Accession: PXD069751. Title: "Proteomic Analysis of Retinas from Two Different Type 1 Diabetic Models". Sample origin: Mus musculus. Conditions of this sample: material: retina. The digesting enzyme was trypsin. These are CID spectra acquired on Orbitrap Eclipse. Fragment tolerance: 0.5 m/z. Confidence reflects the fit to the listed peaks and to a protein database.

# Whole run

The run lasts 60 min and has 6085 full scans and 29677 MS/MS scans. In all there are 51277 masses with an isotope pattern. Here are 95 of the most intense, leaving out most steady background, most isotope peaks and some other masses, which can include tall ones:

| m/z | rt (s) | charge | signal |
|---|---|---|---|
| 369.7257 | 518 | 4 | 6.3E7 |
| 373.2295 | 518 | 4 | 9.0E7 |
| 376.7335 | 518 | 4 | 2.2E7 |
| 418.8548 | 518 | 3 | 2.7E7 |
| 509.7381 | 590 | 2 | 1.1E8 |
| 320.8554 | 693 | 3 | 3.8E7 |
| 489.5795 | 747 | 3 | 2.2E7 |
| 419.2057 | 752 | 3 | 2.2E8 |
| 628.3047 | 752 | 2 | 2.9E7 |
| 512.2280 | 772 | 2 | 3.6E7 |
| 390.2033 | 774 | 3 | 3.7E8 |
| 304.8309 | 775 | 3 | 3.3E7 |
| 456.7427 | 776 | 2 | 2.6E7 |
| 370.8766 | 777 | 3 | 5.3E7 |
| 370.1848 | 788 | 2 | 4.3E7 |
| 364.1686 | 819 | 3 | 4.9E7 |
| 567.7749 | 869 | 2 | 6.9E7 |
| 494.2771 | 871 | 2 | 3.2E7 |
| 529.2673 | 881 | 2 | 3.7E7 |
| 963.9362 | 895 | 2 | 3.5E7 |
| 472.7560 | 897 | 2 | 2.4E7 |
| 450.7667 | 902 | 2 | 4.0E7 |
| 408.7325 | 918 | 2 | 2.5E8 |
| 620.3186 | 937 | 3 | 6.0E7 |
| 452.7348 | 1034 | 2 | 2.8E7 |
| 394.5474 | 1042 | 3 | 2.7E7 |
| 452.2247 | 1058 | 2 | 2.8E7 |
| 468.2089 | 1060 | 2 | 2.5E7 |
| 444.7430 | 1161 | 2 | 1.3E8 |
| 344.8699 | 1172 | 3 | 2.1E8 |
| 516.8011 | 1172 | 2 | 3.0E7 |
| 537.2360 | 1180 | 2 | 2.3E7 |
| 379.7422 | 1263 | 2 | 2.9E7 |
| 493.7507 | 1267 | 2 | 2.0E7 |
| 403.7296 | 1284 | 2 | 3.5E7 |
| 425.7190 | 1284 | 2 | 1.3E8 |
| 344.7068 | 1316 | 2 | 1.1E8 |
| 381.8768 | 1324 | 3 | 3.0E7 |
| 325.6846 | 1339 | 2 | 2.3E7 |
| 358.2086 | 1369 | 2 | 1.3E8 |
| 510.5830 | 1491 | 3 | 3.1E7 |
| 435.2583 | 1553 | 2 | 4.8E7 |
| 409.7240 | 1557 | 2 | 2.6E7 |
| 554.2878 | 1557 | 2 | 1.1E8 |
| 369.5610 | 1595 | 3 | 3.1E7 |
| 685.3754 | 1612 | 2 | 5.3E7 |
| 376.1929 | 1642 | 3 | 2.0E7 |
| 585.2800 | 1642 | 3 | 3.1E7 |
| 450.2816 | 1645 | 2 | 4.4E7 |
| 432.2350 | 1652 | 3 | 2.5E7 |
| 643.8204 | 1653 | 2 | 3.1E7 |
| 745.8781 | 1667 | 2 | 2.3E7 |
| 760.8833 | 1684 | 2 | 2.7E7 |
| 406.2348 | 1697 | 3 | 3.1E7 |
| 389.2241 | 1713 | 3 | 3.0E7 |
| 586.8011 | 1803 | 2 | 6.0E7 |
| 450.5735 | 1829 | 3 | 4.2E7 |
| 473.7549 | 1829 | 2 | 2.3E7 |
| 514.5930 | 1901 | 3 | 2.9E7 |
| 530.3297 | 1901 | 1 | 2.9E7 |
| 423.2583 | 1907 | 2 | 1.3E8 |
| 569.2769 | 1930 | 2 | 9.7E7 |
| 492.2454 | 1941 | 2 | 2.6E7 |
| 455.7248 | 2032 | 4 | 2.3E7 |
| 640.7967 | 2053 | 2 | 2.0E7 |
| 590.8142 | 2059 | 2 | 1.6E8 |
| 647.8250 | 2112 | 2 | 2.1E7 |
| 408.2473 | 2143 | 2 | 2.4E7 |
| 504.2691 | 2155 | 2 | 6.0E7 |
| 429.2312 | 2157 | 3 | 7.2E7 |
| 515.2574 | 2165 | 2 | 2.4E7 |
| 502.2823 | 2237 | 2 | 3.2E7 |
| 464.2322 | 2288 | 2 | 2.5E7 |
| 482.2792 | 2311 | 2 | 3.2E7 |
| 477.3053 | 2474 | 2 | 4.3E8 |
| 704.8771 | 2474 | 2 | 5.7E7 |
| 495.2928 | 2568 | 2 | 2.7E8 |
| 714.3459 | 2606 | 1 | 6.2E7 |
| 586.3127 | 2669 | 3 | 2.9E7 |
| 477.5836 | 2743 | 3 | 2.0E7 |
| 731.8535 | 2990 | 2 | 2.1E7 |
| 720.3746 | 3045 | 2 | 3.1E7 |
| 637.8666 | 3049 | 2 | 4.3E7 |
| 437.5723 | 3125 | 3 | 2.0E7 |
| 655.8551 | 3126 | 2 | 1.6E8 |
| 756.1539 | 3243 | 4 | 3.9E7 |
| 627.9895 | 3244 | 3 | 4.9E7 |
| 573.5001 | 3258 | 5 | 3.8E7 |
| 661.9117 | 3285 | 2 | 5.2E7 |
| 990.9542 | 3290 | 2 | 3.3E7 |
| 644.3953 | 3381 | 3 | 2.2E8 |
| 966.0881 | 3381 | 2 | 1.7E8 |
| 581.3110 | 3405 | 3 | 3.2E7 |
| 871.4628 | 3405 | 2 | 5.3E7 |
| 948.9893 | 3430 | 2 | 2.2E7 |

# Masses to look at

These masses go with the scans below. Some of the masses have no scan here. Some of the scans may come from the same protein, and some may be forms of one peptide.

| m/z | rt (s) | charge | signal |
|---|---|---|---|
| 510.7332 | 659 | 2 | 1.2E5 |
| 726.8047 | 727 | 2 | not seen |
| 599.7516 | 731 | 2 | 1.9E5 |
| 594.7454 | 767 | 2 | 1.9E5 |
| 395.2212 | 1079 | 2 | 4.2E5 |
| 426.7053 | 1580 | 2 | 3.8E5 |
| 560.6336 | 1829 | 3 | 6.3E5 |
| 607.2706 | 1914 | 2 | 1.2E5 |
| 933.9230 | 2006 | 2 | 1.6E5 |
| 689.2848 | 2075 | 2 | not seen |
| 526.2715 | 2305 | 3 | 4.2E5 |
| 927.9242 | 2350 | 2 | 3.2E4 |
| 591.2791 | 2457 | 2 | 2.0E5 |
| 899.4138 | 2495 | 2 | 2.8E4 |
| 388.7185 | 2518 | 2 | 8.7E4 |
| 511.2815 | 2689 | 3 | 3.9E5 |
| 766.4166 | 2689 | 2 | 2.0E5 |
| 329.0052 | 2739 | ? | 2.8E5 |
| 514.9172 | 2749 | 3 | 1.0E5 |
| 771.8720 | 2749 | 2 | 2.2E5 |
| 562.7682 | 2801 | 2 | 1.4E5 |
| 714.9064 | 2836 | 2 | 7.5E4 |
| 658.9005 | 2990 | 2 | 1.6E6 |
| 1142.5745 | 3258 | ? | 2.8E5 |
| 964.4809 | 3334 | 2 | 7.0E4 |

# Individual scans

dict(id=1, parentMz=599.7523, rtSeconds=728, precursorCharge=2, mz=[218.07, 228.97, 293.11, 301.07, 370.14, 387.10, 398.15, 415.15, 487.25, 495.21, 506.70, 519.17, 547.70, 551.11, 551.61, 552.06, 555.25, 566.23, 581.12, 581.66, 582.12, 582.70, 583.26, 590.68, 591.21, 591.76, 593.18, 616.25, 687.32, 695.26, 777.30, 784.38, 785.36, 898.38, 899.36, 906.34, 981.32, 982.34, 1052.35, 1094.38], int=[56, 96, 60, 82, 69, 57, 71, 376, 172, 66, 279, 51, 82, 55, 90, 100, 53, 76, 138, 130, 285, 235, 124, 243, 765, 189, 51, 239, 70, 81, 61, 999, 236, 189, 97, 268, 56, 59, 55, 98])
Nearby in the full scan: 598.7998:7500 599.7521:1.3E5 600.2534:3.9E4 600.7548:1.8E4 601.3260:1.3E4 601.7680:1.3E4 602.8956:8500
Ions assigned: none
Interpretation: no confident match

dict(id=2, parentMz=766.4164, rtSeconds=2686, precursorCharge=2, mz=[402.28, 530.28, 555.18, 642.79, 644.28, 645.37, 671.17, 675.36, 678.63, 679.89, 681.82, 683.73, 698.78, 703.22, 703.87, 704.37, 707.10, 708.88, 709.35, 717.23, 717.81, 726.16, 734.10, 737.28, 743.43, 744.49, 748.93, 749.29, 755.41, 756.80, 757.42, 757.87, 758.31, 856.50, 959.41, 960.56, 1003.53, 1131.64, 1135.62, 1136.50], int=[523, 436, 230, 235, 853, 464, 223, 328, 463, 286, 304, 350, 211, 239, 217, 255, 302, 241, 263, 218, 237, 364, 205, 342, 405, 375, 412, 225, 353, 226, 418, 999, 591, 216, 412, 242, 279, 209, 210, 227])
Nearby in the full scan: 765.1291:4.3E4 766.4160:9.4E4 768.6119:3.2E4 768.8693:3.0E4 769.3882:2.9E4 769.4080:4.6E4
Ions assigned: 402.28 = y3 | 530.28 = y4 | 555.18 = b6-H2O | 644.28 = y5 | 645.37 = y5 isotope | 743.43 = y6 | 757.42 = parent-H2O^2 | 856.50 = y7 | 959.41 = y8 | 960.56 = y8 isotope | 1131.64 = y10
Interpretation: VTSLTACLVNQNLR [99%]

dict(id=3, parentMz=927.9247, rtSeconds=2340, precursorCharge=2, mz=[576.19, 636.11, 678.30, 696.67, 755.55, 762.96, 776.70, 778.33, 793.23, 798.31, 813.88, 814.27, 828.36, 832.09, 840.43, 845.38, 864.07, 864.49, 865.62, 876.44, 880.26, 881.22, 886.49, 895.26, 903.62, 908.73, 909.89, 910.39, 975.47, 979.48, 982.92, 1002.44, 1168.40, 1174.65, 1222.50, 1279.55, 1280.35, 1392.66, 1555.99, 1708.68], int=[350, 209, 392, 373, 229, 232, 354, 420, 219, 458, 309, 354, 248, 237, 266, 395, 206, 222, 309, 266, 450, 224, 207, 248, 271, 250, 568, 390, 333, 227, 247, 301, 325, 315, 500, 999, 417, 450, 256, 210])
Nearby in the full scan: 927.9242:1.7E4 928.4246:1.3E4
Ions assigned: 576.19 = b5 | 678.30 = y5 | 696.67 = y12^2 | 778.33 = y13^2 | 793.23 = y6 | 814.27 = y14^2 | 876.44 = b8 | 880.26 = y7 | 881.22 = y7 isotope | 975.47 = b9 | 979.48 = y8 | 1222.50 = y10 | 1279.55 = y11 | 1280.35 = y11 isotope | 1392.66 = y12 | 1708.68 = b15
Interpretation: EVAYLGNEVSDEEC(+57.02)LK [99%]

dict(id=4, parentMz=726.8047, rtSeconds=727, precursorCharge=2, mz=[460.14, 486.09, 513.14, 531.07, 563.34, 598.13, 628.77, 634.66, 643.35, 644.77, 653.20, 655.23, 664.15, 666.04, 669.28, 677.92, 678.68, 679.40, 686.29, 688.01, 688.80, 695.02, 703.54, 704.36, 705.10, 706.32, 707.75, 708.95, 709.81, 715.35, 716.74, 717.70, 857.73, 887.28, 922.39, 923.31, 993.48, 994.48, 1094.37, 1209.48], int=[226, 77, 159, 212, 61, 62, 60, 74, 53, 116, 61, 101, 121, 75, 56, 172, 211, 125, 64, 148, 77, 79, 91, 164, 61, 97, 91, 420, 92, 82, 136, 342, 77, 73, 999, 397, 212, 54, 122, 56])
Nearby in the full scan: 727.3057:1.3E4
Ions assigned: 460.14 = b4 | 513.14 = b5-H2O | 531.07 = b5 | 715.35 = b7 | 717.70 = parent-H2O^2 | 922.39 = y8 | 923.31 = y8 isotope | 993.48 = y9 | 994.48 = y9 isotope | 1094.37 = y10 | 1209.48 = y11
Interpretation: NEDTAPSTC(+57.02)QSSR [90%]

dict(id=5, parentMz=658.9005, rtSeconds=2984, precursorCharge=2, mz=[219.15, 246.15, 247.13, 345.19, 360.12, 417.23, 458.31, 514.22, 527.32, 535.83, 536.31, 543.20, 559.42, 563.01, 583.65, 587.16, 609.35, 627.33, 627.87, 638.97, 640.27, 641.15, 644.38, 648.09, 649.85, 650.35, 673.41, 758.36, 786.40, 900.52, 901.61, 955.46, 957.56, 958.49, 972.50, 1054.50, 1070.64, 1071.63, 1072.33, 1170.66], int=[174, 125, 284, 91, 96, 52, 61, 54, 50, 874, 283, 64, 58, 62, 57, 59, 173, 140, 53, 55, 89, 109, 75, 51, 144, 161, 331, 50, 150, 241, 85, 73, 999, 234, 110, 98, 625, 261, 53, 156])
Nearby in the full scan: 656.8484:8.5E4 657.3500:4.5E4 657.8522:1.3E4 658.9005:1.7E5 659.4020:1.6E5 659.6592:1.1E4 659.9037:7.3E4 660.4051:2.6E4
Ions assigned: 219.15 = a2 | 246.15 = y2 | 247.13 = b2 | 345.19 = y3 | 360.12 = b3 | 417.23 = b4 | 458.31 = y4 | 514.22 = b5-NH3 | 535.83 = y10^2 | 559.42 = y5 | 609.35 = y11^2 | 627.33 = b6-NH3 | 644.38 = b6 | 649.85 = parent-H2O^2 | 673.41 = y6 | 758.36 = b7 | 786.40 = y7 | 900.52 = y8 | 901.61 = y8 isotope | 955.46 = b9-NH3 | 957.56 = y9 | 958.49 = y9 isotope | 972.50 = b9 | 1054.50 = b10-NH3 | 1070.64 = y10 | 1071.63 = b10 | 1170.66 = b11
Interpretation: VFIGNLNTLVVK [99%]

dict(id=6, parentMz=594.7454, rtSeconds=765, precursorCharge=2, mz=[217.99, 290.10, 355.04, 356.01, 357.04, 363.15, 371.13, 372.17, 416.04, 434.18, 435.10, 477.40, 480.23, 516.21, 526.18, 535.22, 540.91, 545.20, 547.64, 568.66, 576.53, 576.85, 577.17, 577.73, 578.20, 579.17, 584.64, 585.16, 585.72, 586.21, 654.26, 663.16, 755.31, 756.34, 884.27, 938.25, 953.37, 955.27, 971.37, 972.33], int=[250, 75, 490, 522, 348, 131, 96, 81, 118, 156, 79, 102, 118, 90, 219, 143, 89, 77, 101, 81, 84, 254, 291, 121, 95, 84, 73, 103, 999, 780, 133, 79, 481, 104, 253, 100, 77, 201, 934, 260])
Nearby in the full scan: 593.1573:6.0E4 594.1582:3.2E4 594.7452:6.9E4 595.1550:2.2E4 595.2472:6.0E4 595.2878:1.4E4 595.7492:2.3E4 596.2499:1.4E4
Ions assigned: 217.99 = b2 | 363.15 = y3 | 416.04 = b4-H2O | 434.18 = b4 | 526.18 = y4 | 535.22 = b5 | 585.72 = parent-H2O^2 | 654.26 = y5 | 663.16 = b6 | 755.31 = y6 | 756.34 = y6 isotope | 884.27 = y7 | 938.25 = b8-NH3 | 953.37 = y8-H2O | 955.27 = b8 | 971.37 = y8 | 972.33 = y8 isotope
Interpretation: NCSETQYESK [99%]

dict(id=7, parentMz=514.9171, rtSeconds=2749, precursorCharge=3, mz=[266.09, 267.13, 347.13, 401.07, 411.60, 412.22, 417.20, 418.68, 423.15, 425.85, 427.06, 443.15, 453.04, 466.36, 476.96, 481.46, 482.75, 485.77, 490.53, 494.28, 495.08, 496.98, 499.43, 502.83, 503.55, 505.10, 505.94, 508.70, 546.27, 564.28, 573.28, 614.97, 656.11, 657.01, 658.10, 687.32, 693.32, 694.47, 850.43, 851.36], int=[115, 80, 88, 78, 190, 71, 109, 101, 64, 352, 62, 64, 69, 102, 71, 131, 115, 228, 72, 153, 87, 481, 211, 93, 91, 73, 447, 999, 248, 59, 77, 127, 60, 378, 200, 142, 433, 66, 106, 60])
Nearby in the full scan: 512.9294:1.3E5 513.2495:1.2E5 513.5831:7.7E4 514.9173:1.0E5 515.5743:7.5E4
Ions assigned: 347.13 = y5^2 | 417.20 = y3 | 425.85 = b7^2 | 485.77 = y7^2 | 499.43 = b8^2 | 546.27 = y4 | 573.28 = b5 | 656.11 = y10^2 | 687.32 = b6 | 693.32 = y5 | 694.47 = y5 isotope | 850.43 = b7 | 851.36 = b7 isotope
Interpretation: MTVLQNYFEQNR [99%]

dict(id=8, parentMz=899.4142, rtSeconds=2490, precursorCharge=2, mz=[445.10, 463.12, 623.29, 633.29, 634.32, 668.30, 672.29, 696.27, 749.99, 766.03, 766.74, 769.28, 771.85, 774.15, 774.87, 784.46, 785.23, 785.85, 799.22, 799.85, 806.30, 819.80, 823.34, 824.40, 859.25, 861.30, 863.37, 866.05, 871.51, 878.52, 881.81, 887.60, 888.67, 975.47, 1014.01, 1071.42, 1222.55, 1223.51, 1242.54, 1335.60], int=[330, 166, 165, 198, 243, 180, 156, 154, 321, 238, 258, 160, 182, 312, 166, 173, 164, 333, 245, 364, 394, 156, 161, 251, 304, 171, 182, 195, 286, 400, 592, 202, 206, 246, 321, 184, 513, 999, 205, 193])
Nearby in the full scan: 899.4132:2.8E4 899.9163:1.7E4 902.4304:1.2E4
Relative to scan 3, the neutral mass is about 57.02 Da lighter. Shared peaks include scan 3's b9. Shifted by that mass, divided by the ion's charge: that scan's y7 to 823.34, y11 to 1222.55, y12 to 1335.60, y12^2 to 668.30, y13^2 to 749.99.
Ions assigned: 445.10 = b4-H2O | 463.12 = b4 | 633.29 = b6 | 668.30 = y12^2 | 749.99 = y13^2 | 785.85 = y14^2 | 823.34 = y7 | 975.47 = b9 | 1222.55 = y11 | 1335.60 = y12
Interpretation: EVAYLGNEVSDEECLK [90%]

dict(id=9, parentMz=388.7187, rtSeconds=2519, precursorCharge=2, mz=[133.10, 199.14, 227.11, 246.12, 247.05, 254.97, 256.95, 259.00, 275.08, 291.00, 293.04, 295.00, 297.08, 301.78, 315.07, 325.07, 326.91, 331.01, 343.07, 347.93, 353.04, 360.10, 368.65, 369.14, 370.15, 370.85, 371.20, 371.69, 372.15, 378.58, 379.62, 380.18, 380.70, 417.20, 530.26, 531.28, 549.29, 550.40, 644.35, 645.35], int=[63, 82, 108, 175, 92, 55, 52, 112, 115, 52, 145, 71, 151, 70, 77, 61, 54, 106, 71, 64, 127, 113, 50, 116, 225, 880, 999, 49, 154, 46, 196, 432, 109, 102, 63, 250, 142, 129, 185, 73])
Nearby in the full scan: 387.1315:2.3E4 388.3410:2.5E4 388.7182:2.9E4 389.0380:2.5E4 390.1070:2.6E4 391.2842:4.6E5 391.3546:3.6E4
Compared with scan 5, this peptide measures about 540.36 Da lighter. Shared peaks include that scan's b6. Shifted by that mass: scan 5's b10 to 531.28 (b5 here), y6 to 133.10 (y1 here), y7 to 246.12 (y2 here), y10 to 530.26 (y5 here).
Ions assigned: 133.10 = y1 | 246.12 = y2 | 360.10 = y3 or b3 | 379.62 = parent-H2O^2 | 417.20 = y4 or b4 | 530.26 = y5 | 531.28 = b5 | 644.35 = b6 | 645.35 = b6 isotope
Interpretation: VFIGNLN [95%]

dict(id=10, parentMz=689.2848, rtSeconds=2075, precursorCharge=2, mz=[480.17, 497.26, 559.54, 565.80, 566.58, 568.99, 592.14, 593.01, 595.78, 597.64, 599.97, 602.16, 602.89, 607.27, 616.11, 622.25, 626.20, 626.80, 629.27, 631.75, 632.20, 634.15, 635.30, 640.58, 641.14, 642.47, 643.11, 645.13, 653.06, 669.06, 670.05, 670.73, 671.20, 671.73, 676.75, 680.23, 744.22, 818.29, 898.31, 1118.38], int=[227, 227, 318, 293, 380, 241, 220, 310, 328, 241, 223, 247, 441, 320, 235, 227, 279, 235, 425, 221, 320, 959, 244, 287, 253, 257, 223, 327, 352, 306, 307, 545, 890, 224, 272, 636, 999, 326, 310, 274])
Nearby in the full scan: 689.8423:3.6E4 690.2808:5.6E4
Ions assigned: 480.17 = y4 | 616.11 = b6-H2O | 626.20 = y5-NH3 | 634.15 = b6 | 635.30 = b6 isotope | 643.11 = y5 | 680.23 = parent-H2O^2 | 744.22 = y6 | 898.31 = b8 | 1118.38 = y9
Interpretation: SATPNYTYSNEM [60%]; else none of these [40%]

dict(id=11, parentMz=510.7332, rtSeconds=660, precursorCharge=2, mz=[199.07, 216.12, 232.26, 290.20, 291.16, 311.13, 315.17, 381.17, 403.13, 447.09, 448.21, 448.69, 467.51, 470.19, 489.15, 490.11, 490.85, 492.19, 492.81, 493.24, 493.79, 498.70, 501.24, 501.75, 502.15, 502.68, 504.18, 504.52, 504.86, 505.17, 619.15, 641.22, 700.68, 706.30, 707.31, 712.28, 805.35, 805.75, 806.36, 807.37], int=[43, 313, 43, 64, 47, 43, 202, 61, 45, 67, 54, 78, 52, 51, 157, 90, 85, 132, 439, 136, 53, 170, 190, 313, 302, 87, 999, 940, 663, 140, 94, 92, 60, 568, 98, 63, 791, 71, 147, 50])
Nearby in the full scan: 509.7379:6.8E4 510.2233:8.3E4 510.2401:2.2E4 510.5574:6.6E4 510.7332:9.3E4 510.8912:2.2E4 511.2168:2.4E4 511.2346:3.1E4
Ions assigned: 199.07 = b2-NH3 | 216.12 = b2 | 232.26 = y2 | 315.17 = b3 | 403.13 = y7^2 | 501.75 = parent-H2O^2 | 619.15 = y5 | 706.30 = y6 | 707.31 = y6 isotope | 805.35 = y7
Interpretation: SQVSEEEGR [99%]

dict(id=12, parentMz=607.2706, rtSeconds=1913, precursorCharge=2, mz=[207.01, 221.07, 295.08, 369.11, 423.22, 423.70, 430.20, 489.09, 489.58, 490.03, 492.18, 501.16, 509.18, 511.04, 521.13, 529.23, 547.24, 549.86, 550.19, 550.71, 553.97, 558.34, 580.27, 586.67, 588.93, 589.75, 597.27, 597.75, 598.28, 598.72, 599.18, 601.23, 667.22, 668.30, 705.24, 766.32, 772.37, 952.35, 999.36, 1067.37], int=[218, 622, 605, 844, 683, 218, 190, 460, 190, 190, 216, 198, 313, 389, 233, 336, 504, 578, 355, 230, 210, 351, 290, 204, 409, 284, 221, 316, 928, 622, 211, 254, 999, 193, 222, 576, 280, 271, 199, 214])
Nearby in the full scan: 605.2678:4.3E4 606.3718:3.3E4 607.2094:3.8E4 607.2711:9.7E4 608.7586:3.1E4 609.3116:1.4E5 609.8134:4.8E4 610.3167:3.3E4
Ions assigned: 430.20 = b5-H2O | 492.18 = y4-NH3 | 509.18 = y4 | 529.23 = b6-H2O | 547.24 = b6 | 550.19 = y10^2 | 580.27 = y5 | 598.28 = parent-H2O^2 | 667.22 = y6 | 668.30 = y6 isotope | 705.24 = b8 | 766.32 = y7 | 952.35 = y9 | 1067.37 = b11
Interpretation: GGFGEVSACQMK [99%]

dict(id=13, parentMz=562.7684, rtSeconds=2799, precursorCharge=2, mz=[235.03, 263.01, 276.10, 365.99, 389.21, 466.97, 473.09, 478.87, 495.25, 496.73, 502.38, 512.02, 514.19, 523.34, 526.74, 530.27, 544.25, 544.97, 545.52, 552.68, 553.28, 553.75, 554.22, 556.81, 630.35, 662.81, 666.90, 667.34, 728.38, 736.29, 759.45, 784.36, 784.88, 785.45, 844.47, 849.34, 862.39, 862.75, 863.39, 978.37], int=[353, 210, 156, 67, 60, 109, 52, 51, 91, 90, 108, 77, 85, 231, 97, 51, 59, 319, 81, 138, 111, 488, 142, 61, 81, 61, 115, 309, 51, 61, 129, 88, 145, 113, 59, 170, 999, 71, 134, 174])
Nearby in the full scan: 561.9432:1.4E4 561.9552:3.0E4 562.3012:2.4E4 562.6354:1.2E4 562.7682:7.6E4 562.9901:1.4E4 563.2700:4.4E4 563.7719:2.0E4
Ions assigned: 235.03 = a2 | 263.01 = b2 | 276.10 = y2 | 365.99 = b3 | 389.21 = y3 | 495.25 = b4 | 502.38 = y4 | 553.75 = parent-H2O^2 | 630.35 = y5 | 736.29 = b6 | 759.45 = y6 | 844.47 = y7-H2O | 849.34 = b7 | 862.39 = y7 | 978.37 = b8
Interpretation: DFCEQLLEK [99%]

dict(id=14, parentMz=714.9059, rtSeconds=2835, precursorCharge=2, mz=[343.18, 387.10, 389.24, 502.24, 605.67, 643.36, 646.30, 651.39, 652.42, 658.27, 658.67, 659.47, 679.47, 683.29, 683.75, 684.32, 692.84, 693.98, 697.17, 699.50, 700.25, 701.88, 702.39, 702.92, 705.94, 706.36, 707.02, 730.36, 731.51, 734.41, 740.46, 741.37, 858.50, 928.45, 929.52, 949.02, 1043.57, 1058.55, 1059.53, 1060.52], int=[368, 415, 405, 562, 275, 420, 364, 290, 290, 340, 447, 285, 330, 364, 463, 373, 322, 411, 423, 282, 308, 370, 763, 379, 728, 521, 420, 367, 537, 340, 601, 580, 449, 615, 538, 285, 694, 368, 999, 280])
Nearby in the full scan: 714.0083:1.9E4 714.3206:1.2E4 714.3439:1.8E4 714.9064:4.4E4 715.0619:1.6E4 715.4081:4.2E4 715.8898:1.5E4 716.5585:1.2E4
Ions assigned: none
Interpretation: unidentified

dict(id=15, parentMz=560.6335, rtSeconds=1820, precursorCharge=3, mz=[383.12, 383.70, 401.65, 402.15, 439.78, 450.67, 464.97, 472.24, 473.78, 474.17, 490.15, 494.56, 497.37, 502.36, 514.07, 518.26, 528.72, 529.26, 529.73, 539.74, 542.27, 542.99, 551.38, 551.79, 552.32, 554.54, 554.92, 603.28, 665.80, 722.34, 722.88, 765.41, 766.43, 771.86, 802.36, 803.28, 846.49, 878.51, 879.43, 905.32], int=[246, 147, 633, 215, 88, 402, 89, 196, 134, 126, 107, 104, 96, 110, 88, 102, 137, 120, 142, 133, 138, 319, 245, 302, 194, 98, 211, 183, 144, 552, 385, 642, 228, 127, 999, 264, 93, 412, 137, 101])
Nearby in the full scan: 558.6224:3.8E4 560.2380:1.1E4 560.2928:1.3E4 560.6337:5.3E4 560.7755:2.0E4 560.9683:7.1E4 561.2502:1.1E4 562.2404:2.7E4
Ions assigned: 383.12 = b8^2 | 401.65 = y6^2 | 439.78 = b9^2 | 542.99 = y9^2 | 554.92 = parent-H2O^3 | 665.80 = y12^2 | 722.34 = y13^2 | 765.41 = b8 | 766.43 = b8 isotope | 771.86 = y14^2 | 802.36 = y6 | 803.28 = y6 isotope | 878.51 = b9 | 879.43 = b9 isotope
Interpretation: HVLSGTLGIPEHTYR [99%]

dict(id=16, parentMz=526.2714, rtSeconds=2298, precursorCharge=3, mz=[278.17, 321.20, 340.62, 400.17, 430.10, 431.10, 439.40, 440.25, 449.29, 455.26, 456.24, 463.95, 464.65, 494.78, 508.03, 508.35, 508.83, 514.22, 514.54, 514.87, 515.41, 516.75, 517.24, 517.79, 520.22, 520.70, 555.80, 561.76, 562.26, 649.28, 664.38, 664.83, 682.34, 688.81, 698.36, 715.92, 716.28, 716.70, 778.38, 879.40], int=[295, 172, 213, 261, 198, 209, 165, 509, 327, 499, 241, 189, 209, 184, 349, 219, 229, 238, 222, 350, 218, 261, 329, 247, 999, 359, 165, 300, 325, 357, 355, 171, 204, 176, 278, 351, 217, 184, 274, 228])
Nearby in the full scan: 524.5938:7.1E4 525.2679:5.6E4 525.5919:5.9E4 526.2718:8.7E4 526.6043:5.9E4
Ions assigned: 321.20 = y3 | 400.17 = b8^2 | 440.25 = y8^2 | 449.29 = y4 | 455.26 = b4 | 464.65 = b9^2 | 508.03 = b10^2 | 520.22 = parent-H2O^3 | 555.80 = b11-H2O^2 | 561.76 = y11^2 | 562.26 = y5 | 649.28 = y6 | 664.38 = b13^2 | 682.34 = y13^2 | 698.36 = b7 | 715.92 = b14^2 | 778.38 = y7 | 879.40 = y8
Interpretation: VNQIGSVTESLQACK [50%]; else VNQIGSVTESIQACK [50%]

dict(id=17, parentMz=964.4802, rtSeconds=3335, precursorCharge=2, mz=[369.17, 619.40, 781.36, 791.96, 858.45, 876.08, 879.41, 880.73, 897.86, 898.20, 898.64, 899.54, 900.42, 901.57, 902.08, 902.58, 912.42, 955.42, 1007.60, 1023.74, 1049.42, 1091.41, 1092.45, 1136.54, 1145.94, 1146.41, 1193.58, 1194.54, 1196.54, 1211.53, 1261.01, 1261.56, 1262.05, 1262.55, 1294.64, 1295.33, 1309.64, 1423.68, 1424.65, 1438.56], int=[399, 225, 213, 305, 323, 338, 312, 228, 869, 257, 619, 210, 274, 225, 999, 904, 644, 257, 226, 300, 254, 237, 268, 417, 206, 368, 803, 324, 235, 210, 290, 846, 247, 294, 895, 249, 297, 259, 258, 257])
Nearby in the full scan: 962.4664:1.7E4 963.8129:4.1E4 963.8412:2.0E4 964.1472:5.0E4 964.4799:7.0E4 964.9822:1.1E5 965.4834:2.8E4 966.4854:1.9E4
Ions assigned: 619.40 = y5 | 879.41 = y7 | 955.42 = parent-H2O^2 | 1007.60 = y8 | 1049.42 = b9 | 1136.54 = y9 | 1193.58 = y10 | 1194.54 = y10 isotope | 1196.54 = b10 | 1294.64 = y11 | 1309.64 = b11 | 1423.68 = y12 | 1424.65 = y12 isotope | 1438.56 = b12
Interpretation: VYELETGEQFLETIEK [99%]

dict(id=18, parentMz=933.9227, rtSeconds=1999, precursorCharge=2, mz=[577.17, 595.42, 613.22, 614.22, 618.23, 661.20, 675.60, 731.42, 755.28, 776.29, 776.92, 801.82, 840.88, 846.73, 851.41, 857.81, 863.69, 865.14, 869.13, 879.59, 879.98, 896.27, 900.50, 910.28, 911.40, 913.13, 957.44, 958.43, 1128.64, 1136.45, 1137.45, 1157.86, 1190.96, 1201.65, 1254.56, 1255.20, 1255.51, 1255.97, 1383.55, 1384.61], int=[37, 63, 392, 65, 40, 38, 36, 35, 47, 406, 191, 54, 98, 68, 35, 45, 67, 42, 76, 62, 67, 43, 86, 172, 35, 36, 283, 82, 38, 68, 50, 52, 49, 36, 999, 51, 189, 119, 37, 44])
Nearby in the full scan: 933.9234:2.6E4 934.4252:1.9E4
Ions assigned: 613.22 = b6 | 614.22 = b6 isotope | 731.42 = y6 | 776.29 = y14^2 | 840.88 = y15^2 | 910.28 = b9 | 911.40 = b9 isotope | 957.44 = y8 | 958.43 = y8 isotope | 1136.45 = b11 | 1137.45 = b11 isotope | 1254.56 = y11 | 1383.55 = y12
Interpretation: GEEPAEPAEPEPTEAWK [90%]

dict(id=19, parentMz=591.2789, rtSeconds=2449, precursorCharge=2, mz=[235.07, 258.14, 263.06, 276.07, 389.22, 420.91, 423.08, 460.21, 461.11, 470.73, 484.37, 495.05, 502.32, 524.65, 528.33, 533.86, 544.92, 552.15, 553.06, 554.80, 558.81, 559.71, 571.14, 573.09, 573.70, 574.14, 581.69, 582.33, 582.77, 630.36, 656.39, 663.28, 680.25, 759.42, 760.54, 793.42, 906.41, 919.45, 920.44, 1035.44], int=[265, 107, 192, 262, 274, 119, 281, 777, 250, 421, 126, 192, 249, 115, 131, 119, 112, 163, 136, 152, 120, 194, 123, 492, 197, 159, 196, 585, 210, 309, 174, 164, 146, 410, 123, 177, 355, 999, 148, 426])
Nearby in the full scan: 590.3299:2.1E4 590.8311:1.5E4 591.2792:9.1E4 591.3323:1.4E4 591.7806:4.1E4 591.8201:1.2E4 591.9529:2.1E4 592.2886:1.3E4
Relative to scan 13, the neutral mass is about 57.02 Da heavier. The peaks in common include scan 13's b2, y2, y3, y4, y5 and y6. Moved by the same mass: scan 13's b3 to 423.08, b4 to 552.15, b6 to 793.42, b7 to 906.41, b8 to 1035.44.
Ions assigned: 235.07 = a2 | 258.14 = y2-H2O | 263.06 = b2 | 276.07 = y2 | 389.22 = y3 | 423.08 = b3 | 460.21 = y7^2 | 502.32 = y4 | 533.86 = y8^2 | 552.15 = b4 | 582.33 = parent-H2O^2 | 630.36 = y5 | 663.28 = b5-NH3 | 680.25 = b5 | 759.42 = y6 | 760.54 = y6 isotope | 793.42 = b6 | 906.41 = b7 | 919.45 = y7 | 920.44 = y7 isotope | 1035.44 = b8
Interpretation: DFC(+57.02)EQLLEK [99%]

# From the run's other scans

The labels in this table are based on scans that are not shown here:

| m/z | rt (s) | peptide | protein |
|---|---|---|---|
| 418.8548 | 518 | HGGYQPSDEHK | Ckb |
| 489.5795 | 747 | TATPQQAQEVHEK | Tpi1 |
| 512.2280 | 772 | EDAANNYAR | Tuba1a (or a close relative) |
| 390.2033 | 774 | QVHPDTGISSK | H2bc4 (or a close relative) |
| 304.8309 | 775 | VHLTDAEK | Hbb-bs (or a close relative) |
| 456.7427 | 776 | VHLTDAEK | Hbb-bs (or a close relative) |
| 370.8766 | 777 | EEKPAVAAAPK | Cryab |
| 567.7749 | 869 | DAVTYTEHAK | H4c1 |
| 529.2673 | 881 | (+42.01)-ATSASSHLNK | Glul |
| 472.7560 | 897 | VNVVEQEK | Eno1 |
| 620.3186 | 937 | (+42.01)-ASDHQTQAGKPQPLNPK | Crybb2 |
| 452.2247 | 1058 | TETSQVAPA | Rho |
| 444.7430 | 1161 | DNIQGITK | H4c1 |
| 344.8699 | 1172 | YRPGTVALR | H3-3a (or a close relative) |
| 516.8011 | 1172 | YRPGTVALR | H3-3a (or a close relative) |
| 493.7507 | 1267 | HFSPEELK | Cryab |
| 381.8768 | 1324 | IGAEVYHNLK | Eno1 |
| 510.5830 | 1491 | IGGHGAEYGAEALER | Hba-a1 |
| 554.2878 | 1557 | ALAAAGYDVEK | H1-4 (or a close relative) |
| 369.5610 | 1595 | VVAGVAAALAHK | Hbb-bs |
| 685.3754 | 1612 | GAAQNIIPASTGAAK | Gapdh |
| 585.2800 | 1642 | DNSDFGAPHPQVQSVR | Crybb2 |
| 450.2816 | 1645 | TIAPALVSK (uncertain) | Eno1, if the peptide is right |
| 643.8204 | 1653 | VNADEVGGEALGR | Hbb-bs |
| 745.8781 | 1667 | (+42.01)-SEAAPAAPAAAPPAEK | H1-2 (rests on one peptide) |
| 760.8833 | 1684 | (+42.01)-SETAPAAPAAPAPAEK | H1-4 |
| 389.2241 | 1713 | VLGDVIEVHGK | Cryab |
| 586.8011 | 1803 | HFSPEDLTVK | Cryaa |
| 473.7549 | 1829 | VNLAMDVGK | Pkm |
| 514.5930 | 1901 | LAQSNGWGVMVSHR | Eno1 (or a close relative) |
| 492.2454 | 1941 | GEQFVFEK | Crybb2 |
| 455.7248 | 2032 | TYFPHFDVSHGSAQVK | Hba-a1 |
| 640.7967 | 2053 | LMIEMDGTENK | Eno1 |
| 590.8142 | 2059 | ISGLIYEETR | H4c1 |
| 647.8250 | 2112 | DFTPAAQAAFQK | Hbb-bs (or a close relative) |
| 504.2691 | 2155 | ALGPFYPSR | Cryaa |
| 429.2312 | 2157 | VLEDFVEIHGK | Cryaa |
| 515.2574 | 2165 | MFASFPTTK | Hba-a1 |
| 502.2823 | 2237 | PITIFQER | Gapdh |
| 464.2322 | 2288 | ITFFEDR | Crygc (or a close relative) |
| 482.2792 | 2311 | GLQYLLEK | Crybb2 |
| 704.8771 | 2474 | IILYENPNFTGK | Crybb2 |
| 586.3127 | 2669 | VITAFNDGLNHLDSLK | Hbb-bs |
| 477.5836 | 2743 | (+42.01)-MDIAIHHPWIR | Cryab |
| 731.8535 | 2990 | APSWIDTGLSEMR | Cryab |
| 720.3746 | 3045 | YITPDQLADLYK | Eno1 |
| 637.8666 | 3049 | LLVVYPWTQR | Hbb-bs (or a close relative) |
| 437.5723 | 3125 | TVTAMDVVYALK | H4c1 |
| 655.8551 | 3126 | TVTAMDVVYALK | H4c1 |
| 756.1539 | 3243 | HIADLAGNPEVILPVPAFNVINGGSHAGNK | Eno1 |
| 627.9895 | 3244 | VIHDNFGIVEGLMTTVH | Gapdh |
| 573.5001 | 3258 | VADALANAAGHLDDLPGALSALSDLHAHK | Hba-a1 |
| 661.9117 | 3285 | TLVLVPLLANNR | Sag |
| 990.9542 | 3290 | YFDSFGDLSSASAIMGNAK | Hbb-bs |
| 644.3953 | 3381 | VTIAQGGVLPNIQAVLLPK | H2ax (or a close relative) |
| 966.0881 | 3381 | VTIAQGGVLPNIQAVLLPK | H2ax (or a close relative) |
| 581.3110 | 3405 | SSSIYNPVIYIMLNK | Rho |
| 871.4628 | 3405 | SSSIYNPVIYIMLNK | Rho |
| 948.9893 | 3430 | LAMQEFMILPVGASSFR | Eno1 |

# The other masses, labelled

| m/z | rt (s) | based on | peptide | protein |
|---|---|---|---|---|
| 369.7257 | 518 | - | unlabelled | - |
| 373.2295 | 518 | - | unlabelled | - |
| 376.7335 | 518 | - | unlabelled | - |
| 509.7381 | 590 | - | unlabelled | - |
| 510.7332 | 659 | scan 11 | SQVSEEEGR | Epb41 |
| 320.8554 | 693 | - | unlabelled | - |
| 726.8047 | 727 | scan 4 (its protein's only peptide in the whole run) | NEDTAPSTC(+57.02)QSSR | Sphkap (rests on one peptide) |
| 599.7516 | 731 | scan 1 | unlabelled | - |
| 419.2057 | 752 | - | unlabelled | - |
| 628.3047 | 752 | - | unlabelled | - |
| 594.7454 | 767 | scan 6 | NCSETQYESK | Ywhag |
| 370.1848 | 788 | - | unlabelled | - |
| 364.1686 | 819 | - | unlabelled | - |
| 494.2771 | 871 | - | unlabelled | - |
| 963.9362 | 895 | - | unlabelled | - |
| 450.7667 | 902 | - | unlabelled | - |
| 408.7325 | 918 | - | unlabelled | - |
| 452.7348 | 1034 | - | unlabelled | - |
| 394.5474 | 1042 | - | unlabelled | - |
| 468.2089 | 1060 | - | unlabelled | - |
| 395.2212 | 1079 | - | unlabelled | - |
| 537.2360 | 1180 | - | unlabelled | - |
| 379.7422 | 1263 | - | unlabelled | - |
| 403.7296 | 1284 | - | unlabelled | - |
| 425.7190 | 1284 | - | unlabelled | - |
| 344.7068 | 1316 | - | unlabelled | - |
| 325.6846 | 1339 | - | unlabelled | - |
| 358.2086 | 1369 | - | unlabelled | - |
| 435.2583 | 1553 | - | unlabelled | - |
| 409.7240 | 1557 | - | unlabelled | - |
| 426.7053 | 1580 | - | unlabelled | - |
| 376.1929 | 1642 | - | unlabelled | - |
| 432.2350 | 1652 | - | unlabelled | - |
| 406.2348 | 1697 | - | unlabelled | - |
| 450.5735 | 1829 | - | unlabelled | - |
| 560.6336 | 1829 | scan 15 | HVLSGTLGIPEHTYR | Thy1 |
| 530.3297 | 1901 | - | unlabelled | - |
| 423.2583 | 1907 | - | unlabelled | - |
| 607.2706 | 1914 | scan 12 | GGFGEVSACQMK | Grk1 |
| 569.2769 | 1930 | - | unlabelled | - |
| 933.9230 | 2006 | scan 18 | GEEPAEPAEPEPTEAWK | Epb41 |
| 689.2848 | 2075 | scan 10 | SATPNYTYSNEM (uncertain) | Scamp5, if the peptide is right |
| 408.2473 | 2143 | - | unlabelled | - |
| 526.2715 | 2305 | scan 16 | VNQIGSVTESLQACK (I or L uncertain) | Eno1 (or a close relative) |
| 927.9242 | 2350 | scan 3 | EVAYLGNEVSDEEC(+57.02)LK | Cmas |
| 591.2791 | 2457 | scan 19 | DFC(+57.02)EQLLEK | Grk1 |
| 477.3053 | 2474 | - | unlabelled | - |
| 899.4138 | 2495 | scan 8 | EVAYLGNEVSDEECLK | Cmas |
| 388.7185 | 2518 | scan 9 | VFIGNLN | Hnrnpc (or a close relative) |
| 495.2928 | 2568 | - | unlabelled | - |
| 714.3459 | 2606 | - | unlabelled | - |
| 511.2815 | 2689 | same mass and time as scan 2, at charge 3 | VTSLTACLVNQNLR | Thy1 |
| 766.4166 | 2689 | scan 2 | VTSLTACLVNQNLR | Thy1 |
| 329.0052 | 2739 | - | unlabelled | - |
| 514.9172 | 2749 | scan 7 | MTVLQNYFEQNR | Atp6v1g1 |
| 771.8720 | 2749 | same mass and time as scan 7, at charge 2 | MTVLQNYFEQNR | Atp6v1g1 |
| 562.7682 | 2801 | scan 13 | DFCEQLLEK | Grk1 |
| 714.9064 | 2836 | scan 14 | unlabelled | - |
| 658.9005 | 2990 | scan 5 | VFIGNLNTLVVK | Hnrnpc |
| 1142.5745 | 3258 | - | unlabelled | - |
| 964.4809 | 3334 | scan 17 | VYELETGEQFLETIEK | Pdc |

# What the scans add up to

- Scans 2 and 15: 2 peptides of Thy-1 membrane glycoprotein (Thy1, P01831). These scans cover residues 22-35 and 62-76 of its 162 residues.
- Scans 5 and 9: 2 peptides of Heterogeneous nuclear ribonucleoproteins C1/C2 (Hnrnpc, Q9Z204). These scans cover residues 18-29 of its 313 residues. 1 of the peptides could also come from a close relative.
- Scans 11 and 18: 2 peptides of Protein 4.1 (Epb41, P48193). These scans cover residues 94-102 and 593-609 of its 858 residues.
- Scans 12, 13 and 19: 2 peptides of Rhodopsin kinase GRK1 (Grk1, Q9WVL4). These scans cover residues 199-210 and 425-433 of its 564 residues.